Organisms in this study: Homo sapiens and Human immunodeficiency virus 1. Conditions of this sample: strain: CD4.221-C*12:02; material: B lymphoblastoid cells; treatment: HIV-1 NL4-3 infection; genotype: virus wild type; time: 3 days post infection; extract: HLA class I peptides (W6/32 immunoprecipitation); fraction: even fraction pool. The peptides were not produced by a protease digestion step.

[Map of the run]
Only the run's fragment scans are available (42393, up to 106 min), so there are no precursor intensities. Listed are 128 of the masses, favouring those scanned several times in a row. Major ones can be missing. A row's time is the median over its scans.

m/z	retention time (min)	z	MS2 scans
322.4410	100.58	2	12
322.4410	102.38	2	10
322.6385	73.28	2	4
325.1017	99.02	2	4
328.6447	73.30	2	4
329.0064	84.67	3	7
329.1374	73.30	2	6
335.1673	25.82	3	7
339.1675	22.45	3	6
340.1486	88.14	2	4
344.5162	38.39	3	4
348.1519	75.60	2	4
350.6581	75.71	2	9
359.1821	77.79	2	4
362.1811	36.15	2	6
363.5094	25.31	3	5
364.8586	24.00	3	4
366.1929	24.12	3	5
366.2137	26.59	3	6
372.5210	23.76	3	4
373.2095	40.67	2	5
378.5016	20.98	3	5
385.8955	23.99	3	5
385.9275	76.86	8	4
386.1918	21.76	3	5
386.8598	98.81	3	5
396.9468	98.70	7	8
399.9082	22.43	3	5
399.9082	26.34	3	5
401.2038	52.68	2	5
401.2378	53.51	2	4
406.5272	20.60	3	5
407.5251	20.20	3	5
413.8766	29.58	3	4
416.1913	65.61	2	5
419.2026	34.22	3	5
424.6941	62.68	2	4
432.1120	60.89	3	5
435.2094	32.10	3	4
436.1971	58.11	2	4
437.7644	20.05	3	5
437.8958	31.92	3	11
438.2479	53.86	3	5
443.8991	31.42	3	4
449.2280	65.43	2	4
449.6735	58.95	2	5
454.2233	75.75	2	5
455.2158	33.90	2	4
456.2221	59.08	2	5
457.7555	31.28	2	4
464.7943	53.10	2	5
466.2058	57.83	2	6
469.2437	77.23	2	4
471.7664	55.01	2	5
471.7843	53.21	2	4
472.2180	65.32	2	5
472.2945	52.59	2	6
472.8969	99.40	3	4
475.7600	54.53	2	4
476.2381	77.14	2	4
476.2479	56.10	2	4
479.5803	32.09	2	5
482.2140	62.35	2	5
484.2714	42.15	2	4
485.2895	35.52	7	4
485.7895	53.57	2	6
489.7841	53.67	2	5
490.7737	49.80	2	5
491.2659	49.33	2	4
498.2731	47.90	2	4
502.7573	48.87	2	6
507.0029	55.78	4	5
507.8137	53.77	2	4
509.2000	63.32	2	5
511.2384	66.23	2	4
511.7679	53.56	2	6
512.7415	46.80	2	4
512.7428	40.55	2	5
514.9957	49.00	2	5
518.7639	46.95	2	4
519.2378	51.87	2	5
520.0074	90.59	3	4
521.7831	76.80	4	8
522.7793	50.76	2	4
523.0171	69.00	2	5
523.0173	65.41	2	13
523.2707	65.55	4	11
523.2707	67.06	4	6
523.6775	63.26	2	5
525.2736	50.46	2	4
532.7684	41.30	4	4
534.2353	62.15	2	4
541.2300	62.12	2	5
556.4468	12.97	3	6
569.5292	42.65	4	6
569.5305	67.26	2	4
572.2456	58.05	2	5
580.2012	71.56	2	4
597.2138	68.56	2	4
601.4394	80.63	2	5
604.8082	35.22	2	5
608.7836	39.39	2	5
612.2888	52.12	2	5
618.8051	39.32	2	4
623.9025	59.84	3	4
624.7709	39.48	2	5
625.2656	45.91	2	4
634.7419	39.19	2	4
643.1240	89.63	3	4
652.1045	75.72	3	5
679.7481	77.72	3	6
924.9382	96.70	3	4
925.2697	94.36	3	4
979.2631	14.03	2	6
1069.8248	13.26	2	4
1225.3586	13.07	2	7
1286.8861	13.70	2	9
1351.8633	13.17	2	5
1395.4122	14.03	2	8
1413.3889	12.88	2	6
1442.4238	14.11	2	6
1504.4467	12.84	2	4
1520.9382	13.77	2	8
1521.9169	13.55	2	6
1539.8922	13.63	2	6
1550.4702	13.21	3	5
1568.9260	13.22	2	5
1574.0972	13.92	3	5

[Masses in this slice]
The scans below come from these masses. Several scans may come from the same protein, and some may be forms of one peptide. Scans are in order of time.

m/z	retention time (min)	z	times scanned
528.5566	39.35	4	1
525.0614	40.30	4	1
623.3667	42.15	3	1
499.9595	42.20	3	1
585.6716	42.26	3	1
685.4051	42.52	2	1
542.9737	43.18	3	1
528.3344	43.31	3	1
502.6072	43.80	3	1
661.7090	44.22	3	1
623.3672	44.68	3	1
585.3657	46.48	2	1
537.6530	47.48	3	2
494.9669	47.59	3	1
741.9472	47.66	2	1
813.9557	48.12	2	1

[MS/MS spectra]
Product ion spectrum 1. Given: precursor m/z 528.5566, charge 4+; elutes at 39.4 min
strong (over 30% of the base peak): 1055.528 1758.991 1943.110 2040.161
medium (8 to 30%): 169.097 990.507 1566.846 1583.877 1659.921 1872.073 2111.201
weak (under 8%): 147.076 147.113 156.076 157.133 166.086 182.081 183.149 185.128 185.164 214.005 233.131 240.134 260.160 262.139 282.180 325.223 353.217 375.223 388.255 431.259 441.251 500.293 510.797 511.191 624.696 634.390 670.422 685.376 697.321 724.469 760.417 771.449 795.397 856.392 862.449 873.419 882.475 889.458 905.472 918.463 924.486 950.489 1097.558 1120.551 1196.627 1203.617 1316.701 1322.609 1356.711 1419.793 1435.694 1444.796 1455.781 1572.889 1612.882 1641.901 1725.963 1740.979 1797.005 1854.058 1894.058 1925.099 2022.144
Peptide call: APALVSKKLNVTEQEKIDK - 99%
Protein: Alpha-enolase (ENO1, P06733)
Peak annotations:
y1	147.113
y2	262.139
y3	375.223
y6	760.417
y7	889.458
y8	990.507
y10	1203.617
y11	1316.701
y12	1444.796
y13	1572.889
y14	1659.921
y15	1758.991
y16	1872.073
y16^3	624.696
y17	1943.110
y18	2040.161
y18^4	510.797
b2	169.097
b3	240.134
b4	353.217
y14-H2O	1641.901
y15-H2O	1740.979
y16-H2O	1854.058
y17-H2O	1925.099
y18-H2O	2022.144
a4	325.223
prec	2111.201
int. AL-CO	157.133
int. AL	185.128
int. PAL	282.180

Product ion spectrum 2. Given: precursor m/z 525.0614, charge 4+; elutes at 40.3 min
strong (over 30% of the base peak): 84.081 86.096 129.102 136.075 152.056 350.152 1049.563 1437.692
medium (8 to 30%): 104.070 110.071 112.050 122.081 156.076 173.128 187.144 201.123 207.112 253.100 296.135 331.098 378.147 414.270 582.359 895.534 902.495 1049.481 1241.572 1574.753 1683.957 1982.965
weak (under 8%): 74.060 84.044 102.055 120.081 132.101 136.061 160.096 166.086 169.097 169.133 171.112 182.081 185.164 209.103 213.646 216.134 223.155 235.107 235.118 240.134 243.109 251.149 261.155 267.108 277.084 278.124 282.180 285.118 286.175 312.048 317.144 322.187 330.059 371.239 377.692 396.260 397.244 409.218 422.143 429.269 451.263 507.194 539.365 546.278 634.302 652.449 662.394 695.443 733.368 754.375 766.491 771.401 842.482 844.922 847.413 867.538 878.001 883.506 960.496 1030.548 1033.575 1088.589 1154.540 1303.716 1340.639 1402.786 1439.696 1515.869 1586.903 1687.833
Peptide call: KTIAPALVSKKLNVTEQEK - 99%
Protein: Alpha-enolase (ENO1, P06733)
Peak annotations:
y1^2	74.060
y5	634.302
y6	733.368
y7	847.413
y8	960.496
y9	1088.589
y11	1303.716
y12	1402.786
y13	1515.869
y14	1586.903
y15	1683.957
y15^2	842.482
y16^2	878.001
b4	414.270
b6	582.359
b7	695.443
y1-H2O	129.102
b4-H2O	396.260
b4-NH3	397.244
imm. E-H2O	84.044
imm. K-NH3	84.081
imm. L/I	86.096
imm. E	102.055

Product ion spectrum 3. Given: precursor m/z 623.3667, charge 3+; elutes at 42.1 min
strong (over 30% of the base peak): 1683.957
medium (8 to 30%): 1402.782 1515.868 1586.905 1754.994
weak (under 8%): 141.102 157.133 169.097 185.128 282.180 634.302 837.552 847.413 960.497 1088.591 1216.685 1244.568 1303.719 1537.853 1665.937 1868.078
Relative to scan 2, this peptide measures about 229.14 Da lighter. Recurring here: that scan's y7, y8, y9, y11, y12, y13, y14 and y15. Shifted by that mass: that scan's b4 to 185.128 (b2 here).
Peptide call: IAPALVSKKLNVTEQEK - 99%
Protein: Alpha-enolase (ENO1, P06733)
Peak annotations:
y5	634.302
y7	847.413
y8	960.497
y9	1088.591
y10	1216.685
y11	1303.719
y12	1402.782
y13	1515.868
y14	1586.905
y15	1683.957
y16	1754.994
b2	185.128
b3	282.180
y15-H2O	1665.937
a2	157.133
prec	1868.078
int. AP-CO	141.102
int. AP	169.097

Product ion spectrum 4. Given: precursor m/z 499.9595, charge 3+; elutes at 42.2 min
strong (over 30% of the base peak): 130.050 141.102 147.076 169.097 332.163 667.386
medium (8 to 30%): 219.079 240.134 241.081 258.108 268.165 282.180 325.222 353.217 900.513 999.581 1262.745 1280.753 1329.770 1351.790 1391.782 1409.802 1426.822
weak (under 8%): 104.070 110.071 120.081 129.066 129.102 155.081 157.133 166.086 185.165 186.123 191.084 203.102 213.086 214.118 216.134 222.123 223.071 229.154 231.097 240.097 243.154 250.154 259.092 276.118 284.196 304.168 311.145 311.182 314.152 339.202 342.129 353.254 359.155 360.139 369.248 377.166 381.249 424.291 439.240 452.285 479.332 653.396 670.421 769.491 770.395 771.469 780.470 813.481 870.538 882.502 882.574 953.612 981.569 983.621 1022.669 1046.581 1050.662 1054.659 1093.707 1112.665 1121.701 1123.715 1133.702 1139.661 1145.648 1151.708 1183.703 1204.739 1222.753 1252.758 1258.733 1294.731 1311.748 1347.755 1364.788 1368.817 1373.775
Compared with scan 1, this peptide measures about 613.34 Da lighter. Recurring here: that scan's b2, b3 and b4. Moved by the same mass: that scan's y6 to 147.076 (y1 here), y7 to 276.118 (y2 here), y8 to 377.166 (y3 here), y14 to 1046.581 (y9 here), y15 to 1145.648 (y10 here).
Peptide call: APALVSKKLNVTEQ - 99%
Protein: Alpha-enolase (ENO1, P06733)
Peak annotations:
y1	147.076
y2	276.118
y3	377.166
y9	1046.581
y10	1145.648
y11	1258.733
y12	1329.770
y13	1426.822
b2	169.097
b3	240.134
b4	353.217
b5	452.285
b11	1121.701
b12	1222.753
b13	1351.790
y1-H2O	129.066
y1-NH3	130.050
y2-H2O	258.108
y2-NH3	259.092
y3-H2O	359.155
y3-NH3	360.139
y12-H2O	1311.748
y13-NH3	1409.802
b3-H2O	222.123
b12-H2O	1204.739
a2	141.102
a4	325.222
a5	424.291
a11	1093.707
int. NV-CO	186.123
int. TE-CO	203.102
int. TE-H2O	213.086
int. NV	214.118
int. SK	216.134
int. TE	231.097
int. PAL	282.180
int. ALV	284.196
int. PALV	381.249

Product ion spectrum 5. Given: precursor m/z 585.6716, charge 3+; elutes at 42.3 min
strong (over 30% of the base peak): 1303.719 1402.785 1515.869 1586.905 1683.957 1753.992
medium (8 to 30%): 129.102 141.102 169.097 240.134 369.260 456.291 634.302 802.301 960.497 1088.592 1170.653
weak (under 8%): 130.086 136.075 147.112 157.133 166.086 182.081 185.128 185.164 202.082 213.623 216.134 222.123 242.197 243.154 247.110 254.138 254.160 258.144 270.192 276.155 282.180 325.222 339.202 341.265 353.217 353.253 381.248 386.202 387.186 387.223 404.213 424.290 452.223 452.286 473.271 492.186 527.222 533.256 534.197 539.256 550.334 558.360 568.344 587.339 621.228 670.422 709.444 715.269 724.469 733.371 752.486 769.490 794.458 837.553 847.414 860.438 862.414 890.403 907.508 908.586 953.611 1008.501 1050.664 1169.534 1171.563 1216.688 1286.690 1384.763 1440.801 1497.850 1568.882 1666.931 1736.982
Relative to scan 3, this peptide measures about 113.09 Da lighter. Shared peaks include that scan's y8, y9, y10, y11, y12, y13, y14 and y15. Moved by the same mass: that scan's b3 to 169.097 (b2 here).
Peptide call: APALVSKKLNVTEQEK - 99%
Protein: Alpha-enolase (ENO1, P06733)
Peak annotations:
y1	147.112
y2	276.155
y3	404.213
y4	533.256
y5	634.302
y6	733.371
y7	847.414
y8	960.497
y9	1088.592
y10	1216.688
y11	1303.719
y12	1402.785
y13	1515.869
y14	1586.905
y15	1683.957
b2	169.097
b3	240.134
b4	353.217
b5	452.286
b9	908.586
y1-H2O	129.102
y1-NH3	130.086
y2-H2O	258.144
y3-H2O	386.202
y3-NH3	387.186
y11-NH3	1286.690
y13-H2O	1497.850
y15-NH3	1666.931
b3-H2O	222.123
a2	141.102
a4	325.222
a5	424.290
int. AL-CO	157.133
int. AL	185.128
int. SK	216.134
int. PAL	282.180
int. PALV	381.248

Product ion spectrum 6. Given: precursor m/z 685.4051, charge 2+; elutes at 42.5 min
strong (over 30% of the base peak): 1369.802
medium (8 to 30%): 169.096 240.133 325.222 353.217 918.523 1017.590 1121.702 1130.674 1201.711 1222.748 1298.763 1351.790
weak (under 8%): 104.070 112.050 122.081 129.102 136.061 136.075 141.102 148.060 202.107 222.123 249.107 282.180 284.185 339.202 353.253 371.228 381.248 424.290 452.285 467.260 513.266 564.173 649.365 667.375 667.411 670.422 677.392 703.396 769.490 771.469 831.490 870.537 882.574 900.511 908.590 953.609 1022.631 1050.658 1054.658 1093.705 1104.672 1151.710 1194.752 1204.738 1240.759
Relative to scan 4, this peptide measures about 128.06 Da lighter. Shared peaks include scan 4's b2, b3, b4, b5, b11 and b12. Moved by the same mass: that scan's y2 to 148.060 (y1 here), y3 to 249.107 (y2 here), y9 to 918.523 (y8 here), y10 to 1017.590 (y9 here), y11 to 1130.674 (y10 here).
Peptide call: APALVSKKLNVTE - 99%
Protein: Alpha-enolase (ENO1, P06733)
Peak annotations:
y1	148.060
y2	249.107
y6	703.396
y7	831.490
y8	918.523
y9	1017.590
y10	1130.674
y11	1201.711
y12	1298.763
b2	169.096
b3	240.133
b4	353.217
b5	452.285
b7	667.411
b9	908.590
b10	1022.631
b11	1121.702
b12	1222.748
y8-H2O	900.511
b3-H2O	222.123
b11-NH3	1104.672
b12-H2O	1204.738
a2	141.102
a4	325.222
a5	424.290
a11	1093.705
a12	1194.752
prec	1369.802
int. PAL	282.180
int. ALVS	371.228
int. PALV	381.248

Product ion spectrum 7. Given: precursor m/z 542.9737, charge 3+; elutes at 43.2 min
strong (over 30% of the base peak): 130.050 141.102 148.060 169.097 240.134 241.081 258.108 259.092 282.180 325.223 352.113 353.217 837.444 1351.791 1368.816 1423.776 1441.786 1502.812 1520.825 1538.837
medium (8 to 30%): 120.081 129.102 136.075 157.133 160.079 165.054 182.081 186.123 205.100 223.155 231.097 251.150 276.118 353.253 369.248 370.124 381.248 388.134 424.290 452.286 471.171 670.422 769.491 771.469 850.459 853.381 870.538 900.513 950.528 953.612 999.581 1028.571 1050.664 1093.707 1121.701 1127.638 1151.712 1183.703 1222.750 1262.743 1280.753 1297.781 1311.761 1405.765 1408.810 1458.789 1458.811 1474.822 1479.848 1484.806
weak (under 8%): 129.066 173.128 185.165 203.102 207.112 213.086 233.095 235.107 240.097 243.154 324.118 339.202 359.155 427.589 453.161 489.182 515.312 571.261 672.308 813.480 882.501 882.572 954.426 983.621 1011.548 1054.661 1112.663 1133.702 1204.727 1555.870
Relative to scan 5, the neutral mass is about 128.09 Da lighter. Shared peaks include that scan's b2, b3, b4 and b5. Shifted by that mass: scan 5's y2 to 148.060 (y1 here), y3 to 276.118 (y2 here), y14 to 1458.811 (y13 here), y15 to 1555.870 (y14 here).
Peptide call: APALVSKKLNVTEQE - 99%
Protein: Alpha-enolase (ENO1, P06733)
Peak annotations:
y1	148.060
y2	276.118
y13	1458.811
y14	1555.870
b2	169.097
b3	240.134
b4	353.217
b5	452.286
b11	1121.701
b12	1222.750
b13	1351.791
b14	1479.848
y1-H2O	130.050
y2-H2O	258.108
y2-NH3	259.092
y3-NH3	388.134
y4-NH3	489.182
y13-NH3	1441.786
y14-NH3	1538.837
b12-H2O	1204.727
a2	141.102
a4	325.223
a5	424.290
a11	1093.707
int. PAL	282.180
int. TEQ	359.155
int. PALV	381.248

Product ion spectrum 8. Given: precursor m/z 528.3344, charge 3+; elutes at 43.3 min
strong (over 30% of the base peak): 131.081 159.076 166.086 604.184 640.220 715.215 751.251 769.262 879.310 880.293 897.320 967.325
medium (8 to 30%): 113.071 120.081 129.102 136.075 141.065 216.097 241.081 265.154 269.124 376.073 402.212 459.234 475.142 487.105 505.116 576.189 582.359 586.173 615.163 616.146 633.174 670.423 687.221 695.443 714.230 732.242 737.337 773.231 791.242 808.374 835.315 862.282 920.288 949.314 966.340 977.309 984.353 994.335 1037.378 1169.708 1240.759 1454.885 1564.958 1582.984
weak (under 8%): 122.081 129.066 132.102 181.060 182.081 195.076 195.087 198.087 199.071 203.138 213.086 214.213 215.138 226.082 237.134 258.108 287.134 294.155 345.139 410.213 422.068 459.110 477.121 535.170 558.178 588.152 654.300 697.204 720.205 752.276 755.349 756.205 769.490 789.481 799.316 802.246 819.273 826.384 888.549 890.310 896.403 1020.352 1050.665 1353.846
Against scan 2, this peptide measures about 514.24 Da lighter. Recurring here: that scan's b6 and b7. Moved by the same mass: that scan's y11 to 789.481 (y7 here), y12 to 888.549 (y8 here).
Peptide call: KTIAPALVSKKLNVT - 90%
Protein: Alpha-enolase (ENO1, P06733)
Peak annotations:
y7	789.481
y8	888.549
y12	1240.759
y13	1353.846
y14	1454.885
b6	582.359
b7	695.443
prec	1582.984

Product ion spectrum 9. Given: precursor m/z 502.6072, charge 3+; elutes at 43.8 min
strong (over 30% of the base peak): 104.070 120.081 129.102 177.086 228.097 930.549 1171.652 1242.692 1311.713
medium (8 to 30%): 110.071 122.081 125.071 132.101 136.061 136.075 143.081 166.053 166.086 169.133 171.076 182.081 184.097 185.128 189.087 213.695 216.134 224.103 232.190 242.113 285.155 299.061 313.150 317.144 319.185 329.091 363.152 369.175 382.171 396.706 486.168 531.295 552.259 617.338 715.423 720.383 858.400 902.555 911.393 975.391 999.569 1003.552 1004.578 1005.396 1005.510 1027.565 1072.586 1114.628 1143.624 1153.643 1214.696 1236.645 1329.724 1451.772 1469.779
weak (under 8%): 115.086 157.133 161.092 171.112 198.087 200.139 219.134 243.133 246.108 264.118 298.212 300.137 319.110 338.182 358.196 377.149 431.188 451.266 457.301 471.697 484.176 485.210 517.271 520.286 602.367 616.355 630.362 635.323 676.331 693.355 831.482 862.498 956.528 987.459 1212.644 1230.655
Peptide call: SKGLFRAAVPSGASTG - 99%
Protein: Alpha-enolase (ENO1, P06733)
Peak annotations:
y2	177.086
y3	264.118
b2	216.134
b8	831.482
b9	930.549
b11	1114.628
b12	1171.652
b13	1242.692
b14	1329.724
y3-H2O	246.108
y4-H2O	317.144
b12-H2O	1153.643
b14-H2O	1311.713
a9	902.555
a13	1214.696
int. PSG-H2O	224.103
int. PSG	242.113
int. PSGA	313.150
imm. F	120.081

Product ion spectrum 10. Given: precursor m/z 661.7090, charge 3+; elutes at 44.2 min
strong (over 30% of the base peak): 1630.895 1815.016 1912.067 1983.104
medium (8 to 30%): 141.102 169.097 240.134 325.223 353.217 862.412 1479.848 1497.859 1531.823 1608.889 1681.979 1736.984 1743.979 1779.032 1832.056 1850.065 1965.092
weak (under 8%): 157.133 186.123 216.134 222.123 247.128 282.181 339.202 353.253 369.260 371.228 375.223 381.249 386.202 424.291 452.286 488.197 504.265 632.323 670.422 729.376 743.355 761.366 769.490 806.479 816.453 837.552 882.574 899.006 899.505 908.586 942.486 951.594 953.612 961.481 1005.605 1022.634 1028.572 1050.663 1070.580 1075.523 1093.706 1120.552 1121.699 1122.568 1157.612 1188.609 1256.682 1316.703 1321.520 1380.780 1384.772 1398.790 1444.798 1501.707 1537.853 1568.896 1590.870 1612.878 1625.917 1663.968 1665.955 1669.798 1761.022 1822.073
Compared with scan 1, the neutral mass is about 128.09 Da lighter. Recurring here: that scan's b2, b3 and b4. Shifted by that mass: that scan's y3 to 247.128 (y2 here), y6 to 632.323 (y5 here), y7 to 761.366 (y6 here), y8 to 862.412 (y7 here), y10 to 1075.523 (y9 here).
Peptide call: APALVSKKLNVTEQEKID - 99%
Protein: Alpha-enolase (ENO1, P06733)
Peak annotations:
y2	247.128
y3	375.223
y4	504.265
y5	632.323
y6	761.366
y7	862.412
y8	961.481
y9	1075.523
y10	1188.609
y11	1316.703
y12	1444.798
y13	1531.823
y14	1630.895
y15	1743.979
y16	1815.016
y17	1912.067
b2	169.097
b3	240.134
b4	353.217
b5	452.286
b9	908.586
b10	1022.634
b11	1121.699
b14	1479.848
b15	1608.889
b16	1736.984
b17	1850.065
y6-H2O	743.355
y14-H2O	1612.878
y16-H2O^2	899.006
y16-NH3^2	899.505
b3-H2O	222.123
b10-NH3	1005.605
b15-H2O	1590.870
b17-H2O	1832.056
a2	141.102
a4	325.223
a5	424.291
a11	1093.706
a17	1822.073
prec	1983.104
int. SK	216.134
int. PAL	282.181
int. EKI	371.228
int. PALV	381.249
int. QEK	386.202
int. TEQE	488.197

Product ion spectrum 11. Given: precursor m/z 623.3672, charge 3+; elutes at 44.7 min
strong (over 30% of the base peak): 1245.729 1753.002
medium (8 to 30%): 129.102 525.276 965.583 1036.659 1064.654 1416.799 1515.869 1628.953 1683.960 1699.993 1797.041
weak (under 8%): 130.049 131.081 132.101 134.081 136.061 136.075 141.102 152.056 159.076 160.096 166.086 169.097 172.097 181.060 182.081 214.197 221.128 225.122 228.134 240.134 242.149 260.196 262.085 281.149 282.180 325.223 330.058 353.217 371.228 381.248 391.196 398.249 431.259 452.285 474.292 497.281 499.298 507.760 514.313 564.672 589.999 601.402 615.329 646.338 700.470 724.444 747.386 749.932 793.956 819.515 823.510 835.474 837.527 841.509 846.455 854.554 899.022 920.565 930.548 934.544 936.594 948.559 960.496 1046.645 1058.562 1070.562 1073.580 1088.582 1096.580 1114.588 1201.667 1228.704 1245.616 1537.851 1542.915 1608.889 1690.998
Compared with scan 5, the neutral mass is about 113.09 Da heavier. Recurring here: that scan's b2, b3, b4 and b5. Moved by the same mass: that scan's y1 to 260.196 (y2 here), y4 to 646.338 (y5 here), y5 to 747.386 (y6 here), y6 to 846.455 (y7 here), y7 to 960.496 (y8 here).
Peptide call: APALVSKKLNVTEQEKI - 99%
Protein: Alpha-enolase (ENO1, P06733)
Peak annotations:
y1	132.101
y2	260.196
y5	646.338
y6	747.386
y7	846.455
y8	960.496
y9	1073.580
y10	1201.667
y12	1416.799
y13	1515.869
y14	1628.953
y15	1699.993
y16	1797.041
y16^2	899.022
b2	169.097
b3	240.134
b4	353.217
b5	452.285
b15	1608.889
y3-H2O	371.228
y13-NH3^2	749.932
a2	141.102
a4	325.223
prec^2	934.544
int. PAL	282.180
int. PALV	381.248

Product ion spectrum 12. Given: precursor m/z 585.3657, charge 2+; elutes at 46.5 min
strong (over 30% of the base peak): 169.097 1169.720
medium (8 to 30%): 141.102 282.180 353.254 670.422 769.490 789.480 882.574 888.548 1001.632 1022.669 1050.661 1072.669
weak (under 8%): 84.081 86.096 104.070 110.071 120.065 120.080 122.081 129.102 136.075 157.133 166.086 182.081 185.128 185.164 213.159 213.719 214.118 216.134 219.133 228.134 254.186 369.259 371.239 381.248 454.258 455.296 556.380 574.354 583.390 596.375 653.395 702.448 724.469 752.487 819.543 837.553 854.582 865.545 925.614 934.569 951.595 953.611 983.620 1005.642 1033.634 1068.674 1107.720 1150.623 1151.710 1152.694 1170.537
Compared with scan 8, the neutral mass is about 413.26 Da lighter. The peaks in common include that scan's y7 and y8. Moved by the same mass: that scan's b6 to 169.097 (b2 here), b7 to 282.180 (b3 here).
Peptide call: PALVSKKLNVT - 99%
Protein: Alpha-enolase (ENO1, P06733)
Peak annotations:
y1	120.065
y2	219.133
y5	574.354
y6	702.448
y7	789.480
y8	888.548
y9	1001.632
y10	1072.669
b2	169.097
b3	282.180
b4	381.248
b6	596.375
b7	724.469
b8	837.553
b9	951.595
b10	1050.661
y9-H2O	983.620
b8-H2O	819.543
b9-NH3	934.569
b10-NH3	1033.634
a2	141.102
a3	254.186
a4	353.254
a10	1022.669
prec	1169.720
int. AL-CO	157.133
int. AL	185.128
int. LV-CO	185.164
int. LV	213.159
int. NV	214.118
int. SK	216.134
int. LN	228.134
int. KLNV	455.296
imm. K-NH3	84.081
imm. L/I	86.096

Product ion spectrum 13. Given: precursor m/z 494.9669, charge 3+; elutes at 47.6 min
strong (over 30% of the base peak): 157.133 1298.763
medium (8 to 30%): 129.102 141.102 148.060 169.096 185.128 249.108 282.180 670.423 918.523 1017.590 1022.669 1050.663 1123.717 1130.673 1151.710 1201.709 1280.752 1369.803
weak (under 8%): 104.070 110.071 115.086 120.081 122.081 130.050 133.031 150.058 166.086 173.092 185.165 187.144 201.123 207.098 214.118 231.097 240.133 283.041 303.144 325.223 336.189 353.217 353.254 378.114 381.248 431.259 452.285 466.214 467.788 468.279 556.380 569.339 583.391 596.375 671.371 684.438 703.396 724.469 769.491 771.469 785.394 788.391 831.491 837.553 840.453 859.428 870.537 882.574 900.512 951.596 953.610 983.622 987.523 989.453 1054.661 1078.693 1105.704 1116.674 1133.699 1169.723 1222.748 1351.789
Compared with scan 6, this peptide measures about 113.08 Da heavier. Shared peaks include scan 6's y2, y6, y7, y8, y9, y10, y11 and y12. Shifted by that mass: scan 6's b2 to 282.180 (b3 here), b3 to 353.217 (b4 here).
Peptide call: IAPALVSKKLNVTE - 99%
Protein: Alpha-enolase (ENO1, P06733)
Peak annotations:
y1	148.060
y2	249.108
y6	703.396
y7	831.491
y8	918.523
y9	1017.590
y10	1130.673
y11	1201.709
y12	1298.763
y13	1369.803
b2	185.128
b3	282.180
b4	353.217
y1-H2O	130.050
y2-H2O	231.097
y8-H2O	900.512
y12-H2O	1280.752
y13-H2O	1351.789
a2	157.133
a4	325.223
int. AP-CO	141.102
int. AP	169.096
int. VT	201.123
int. NV	214.118
int. APA	240.133
int. PALV	381.248
int. PALVS	468.279
int. PALVSK	596.375

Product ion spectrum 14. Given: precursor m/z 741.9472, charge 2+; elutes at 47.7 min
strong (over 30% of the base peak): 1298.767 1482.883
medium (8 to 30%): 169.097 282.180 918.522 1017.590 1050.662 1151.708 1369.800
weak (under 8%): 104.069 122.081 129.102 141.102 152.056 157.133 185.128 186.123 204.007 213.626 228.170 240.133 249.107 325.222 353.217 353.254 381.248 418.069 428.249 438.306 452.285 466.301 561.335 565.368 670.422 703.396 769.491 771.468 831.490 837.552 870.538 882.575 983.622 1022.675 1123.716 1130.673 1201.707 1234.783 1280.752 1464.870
The same neutral mass as scan 13, in a different charge state and at about the same time. The peaks in common include scan 13's y6, y7, y8, y9, y10, y11, y12 and y13.
Peptide call: IAPALVSKKLNVTE - 99%
Protein: Alpha-enolase (ENO1, P06733)
Peak annotations:
y2	249.107
y6	703.396
y7	831.490
y8	918.522
y9	1017.590
y10	1130.673
y11	1201.707
y12	1298.767
y13	1369.800
b2	185.128
b3	282.180
b4	353.217
b5	466.301
b6	565.368
b12	1234.783
y12-H2O	1280.752
a2	157.133
a4	325.222
a5	438.306
prec	1482.883
int. AP-CO	141.102
int. AP	169.097
int. APA	240.133
int. PALV	381.248
int. LNVT	428.249

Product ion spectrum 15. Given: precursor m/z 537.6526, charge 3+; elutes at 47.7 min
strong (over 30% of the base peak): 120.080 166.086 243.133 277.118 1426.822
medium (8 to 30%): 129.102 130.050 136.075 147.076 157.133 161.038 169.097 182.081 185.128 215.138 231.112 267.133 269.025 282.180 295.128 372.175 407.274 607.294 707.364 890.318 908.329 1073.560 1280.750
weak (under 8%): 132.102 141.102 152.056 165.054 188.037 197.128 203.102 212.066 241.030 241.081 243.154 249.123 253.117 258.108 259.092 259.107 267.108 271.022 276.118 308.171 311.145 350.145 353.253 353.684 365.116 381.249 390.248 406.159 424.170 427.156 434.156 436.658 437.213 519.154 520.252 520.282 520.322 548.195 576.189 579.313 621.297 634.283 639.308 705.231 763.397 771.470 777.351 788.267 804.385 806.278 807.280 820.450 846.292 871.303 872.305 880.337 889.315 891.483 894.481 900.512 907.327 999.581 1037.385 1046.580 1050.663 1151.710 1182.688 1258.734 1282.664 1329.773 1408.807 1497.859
Compared with scan 4, the neutral mass is about 113.08 Da heavier. The peaks in common include that scan's y1, y2, y9, y11, y12 and y13. Moved by the same mass: that scan's b2 to 282.180 (b3 here).
Peptide call: IAPALVSKKLNVTEQ - 98%
Protein: Alpha-enolase (ENO1, P06733)
Peak annotations:
y1	147.076
y2	276.118
y9	1046.580
y11	1258.734
y12	1329.773
y13	1426.822
y14	1497.859
b2	185.128
b3	282.180
y1-NH3	130.050
y2-H2O	258.108
y2-NH3	259.092
y13-H2O	1408.807
a2	157.133

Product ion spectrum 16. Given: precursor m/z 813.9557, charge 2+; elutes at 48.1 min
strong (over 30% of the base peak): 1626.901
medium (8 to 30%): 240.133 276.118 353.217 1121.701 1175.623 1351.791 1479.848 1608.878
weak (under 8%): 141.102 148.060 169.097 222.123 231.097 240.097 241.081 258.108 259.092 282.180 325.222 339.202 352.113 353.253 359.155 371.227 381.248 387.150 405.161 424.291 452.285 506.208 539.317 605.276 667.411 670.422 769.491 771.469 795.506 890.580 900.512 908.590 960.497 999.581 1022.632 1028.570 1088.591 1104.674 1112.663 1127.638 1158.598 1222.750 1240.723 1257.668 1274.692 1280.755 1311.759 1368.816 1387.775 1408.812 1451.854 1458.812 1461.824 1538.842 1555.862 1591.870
The same neutral mass as scan 7, at another charge, but 5 min later. Recurring here: that scan's b11, b12, b13, b14, y1, y2, y13 and y14.
Peptide call: APALVSKKLNVTEQE - 99%
Protein: Alpha-enolase (ENO1, P06733)
Peak annotations:
y1	148.060
y2	276.118
y3	405.161
y4	506.208
y5	605.276
y8	960.497
y9	1088.591
y10	1175.623
y11	1274.692
y12	1387.775
y13	1458.812
y14	1555.862
b2	169.097
b3	240.133
b4	353.217
b5	452.285
b6	539.317
b7	667.411
b8	795.506
b9	908.590
b10	1022.632
b11	1121.701
b12	1222.750
b13	1351.791
b14	1479.848
y2-H2O	258.108
y2-NH3	259.092
y3-H2O	387.150
y10-NH3	1158.598
y11-NH3	1257.668
y14-NH3	1538.842
b3-H2O	222.123
b9-H2O	890.580
b11-NH3	1104.674
a2	141.102
a4	325.222
a5	424.291
a14	1451.854
prec	1626.901
int. TE	231.097
int. PAL	282.180
int. TEQ	359.155
int. ALVS	371.227
int. PALV	381.248

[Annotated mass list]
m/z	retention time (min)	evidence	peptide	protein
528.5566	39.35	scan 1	APALVSKKLNVTEQEKIDK	ENO1
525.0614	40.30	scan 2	KTIAPALVSKKLNVTEQEK	ENO1
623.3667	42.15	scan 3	IAPALVSKKLNVTEQEK	ENO1
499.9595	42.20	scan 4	APALVSKKLNVTEQ	ENO1
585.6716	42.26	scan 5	APALVSKKLNVTEQEK	ENO1
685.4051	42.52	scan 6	APALVSKKLNVTE	ENO1
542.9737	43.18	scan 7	APALVSKKLNVTEQE	ENO1
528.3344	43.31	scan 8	KTIAPALVSKKLNVT	ENO1
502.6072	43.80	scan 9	SKGLFRAAVPSGASTG	ENO1
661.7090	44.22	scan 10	APALVSKKLNVTEQEKID	ENO1
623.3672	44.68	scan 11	APALVSKKLNVTEQEKI	ENO1
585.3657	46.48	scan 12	PALVSKKLNVT	ENO1
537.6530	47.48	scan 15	IAPALVSKKLNVTEQ	ENO1
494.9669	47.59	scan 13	IAPALVSKKLNVTE	ENO1
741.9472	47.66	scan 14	IAPALVSKKLNVTE	ENO1
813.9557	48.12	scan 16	APALVSKKLNVTEQE	ENO1

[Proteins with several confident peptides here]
- Scans 1, 2, 3, 4, 5, 6, 7, 8, 9, 10, 11, 12, 13, 14, 15 and 16: 14 peptides of Alpha-enolase (ENO1, P06733). These scans cover residues 27-42 and 71-92 of its 434 residues.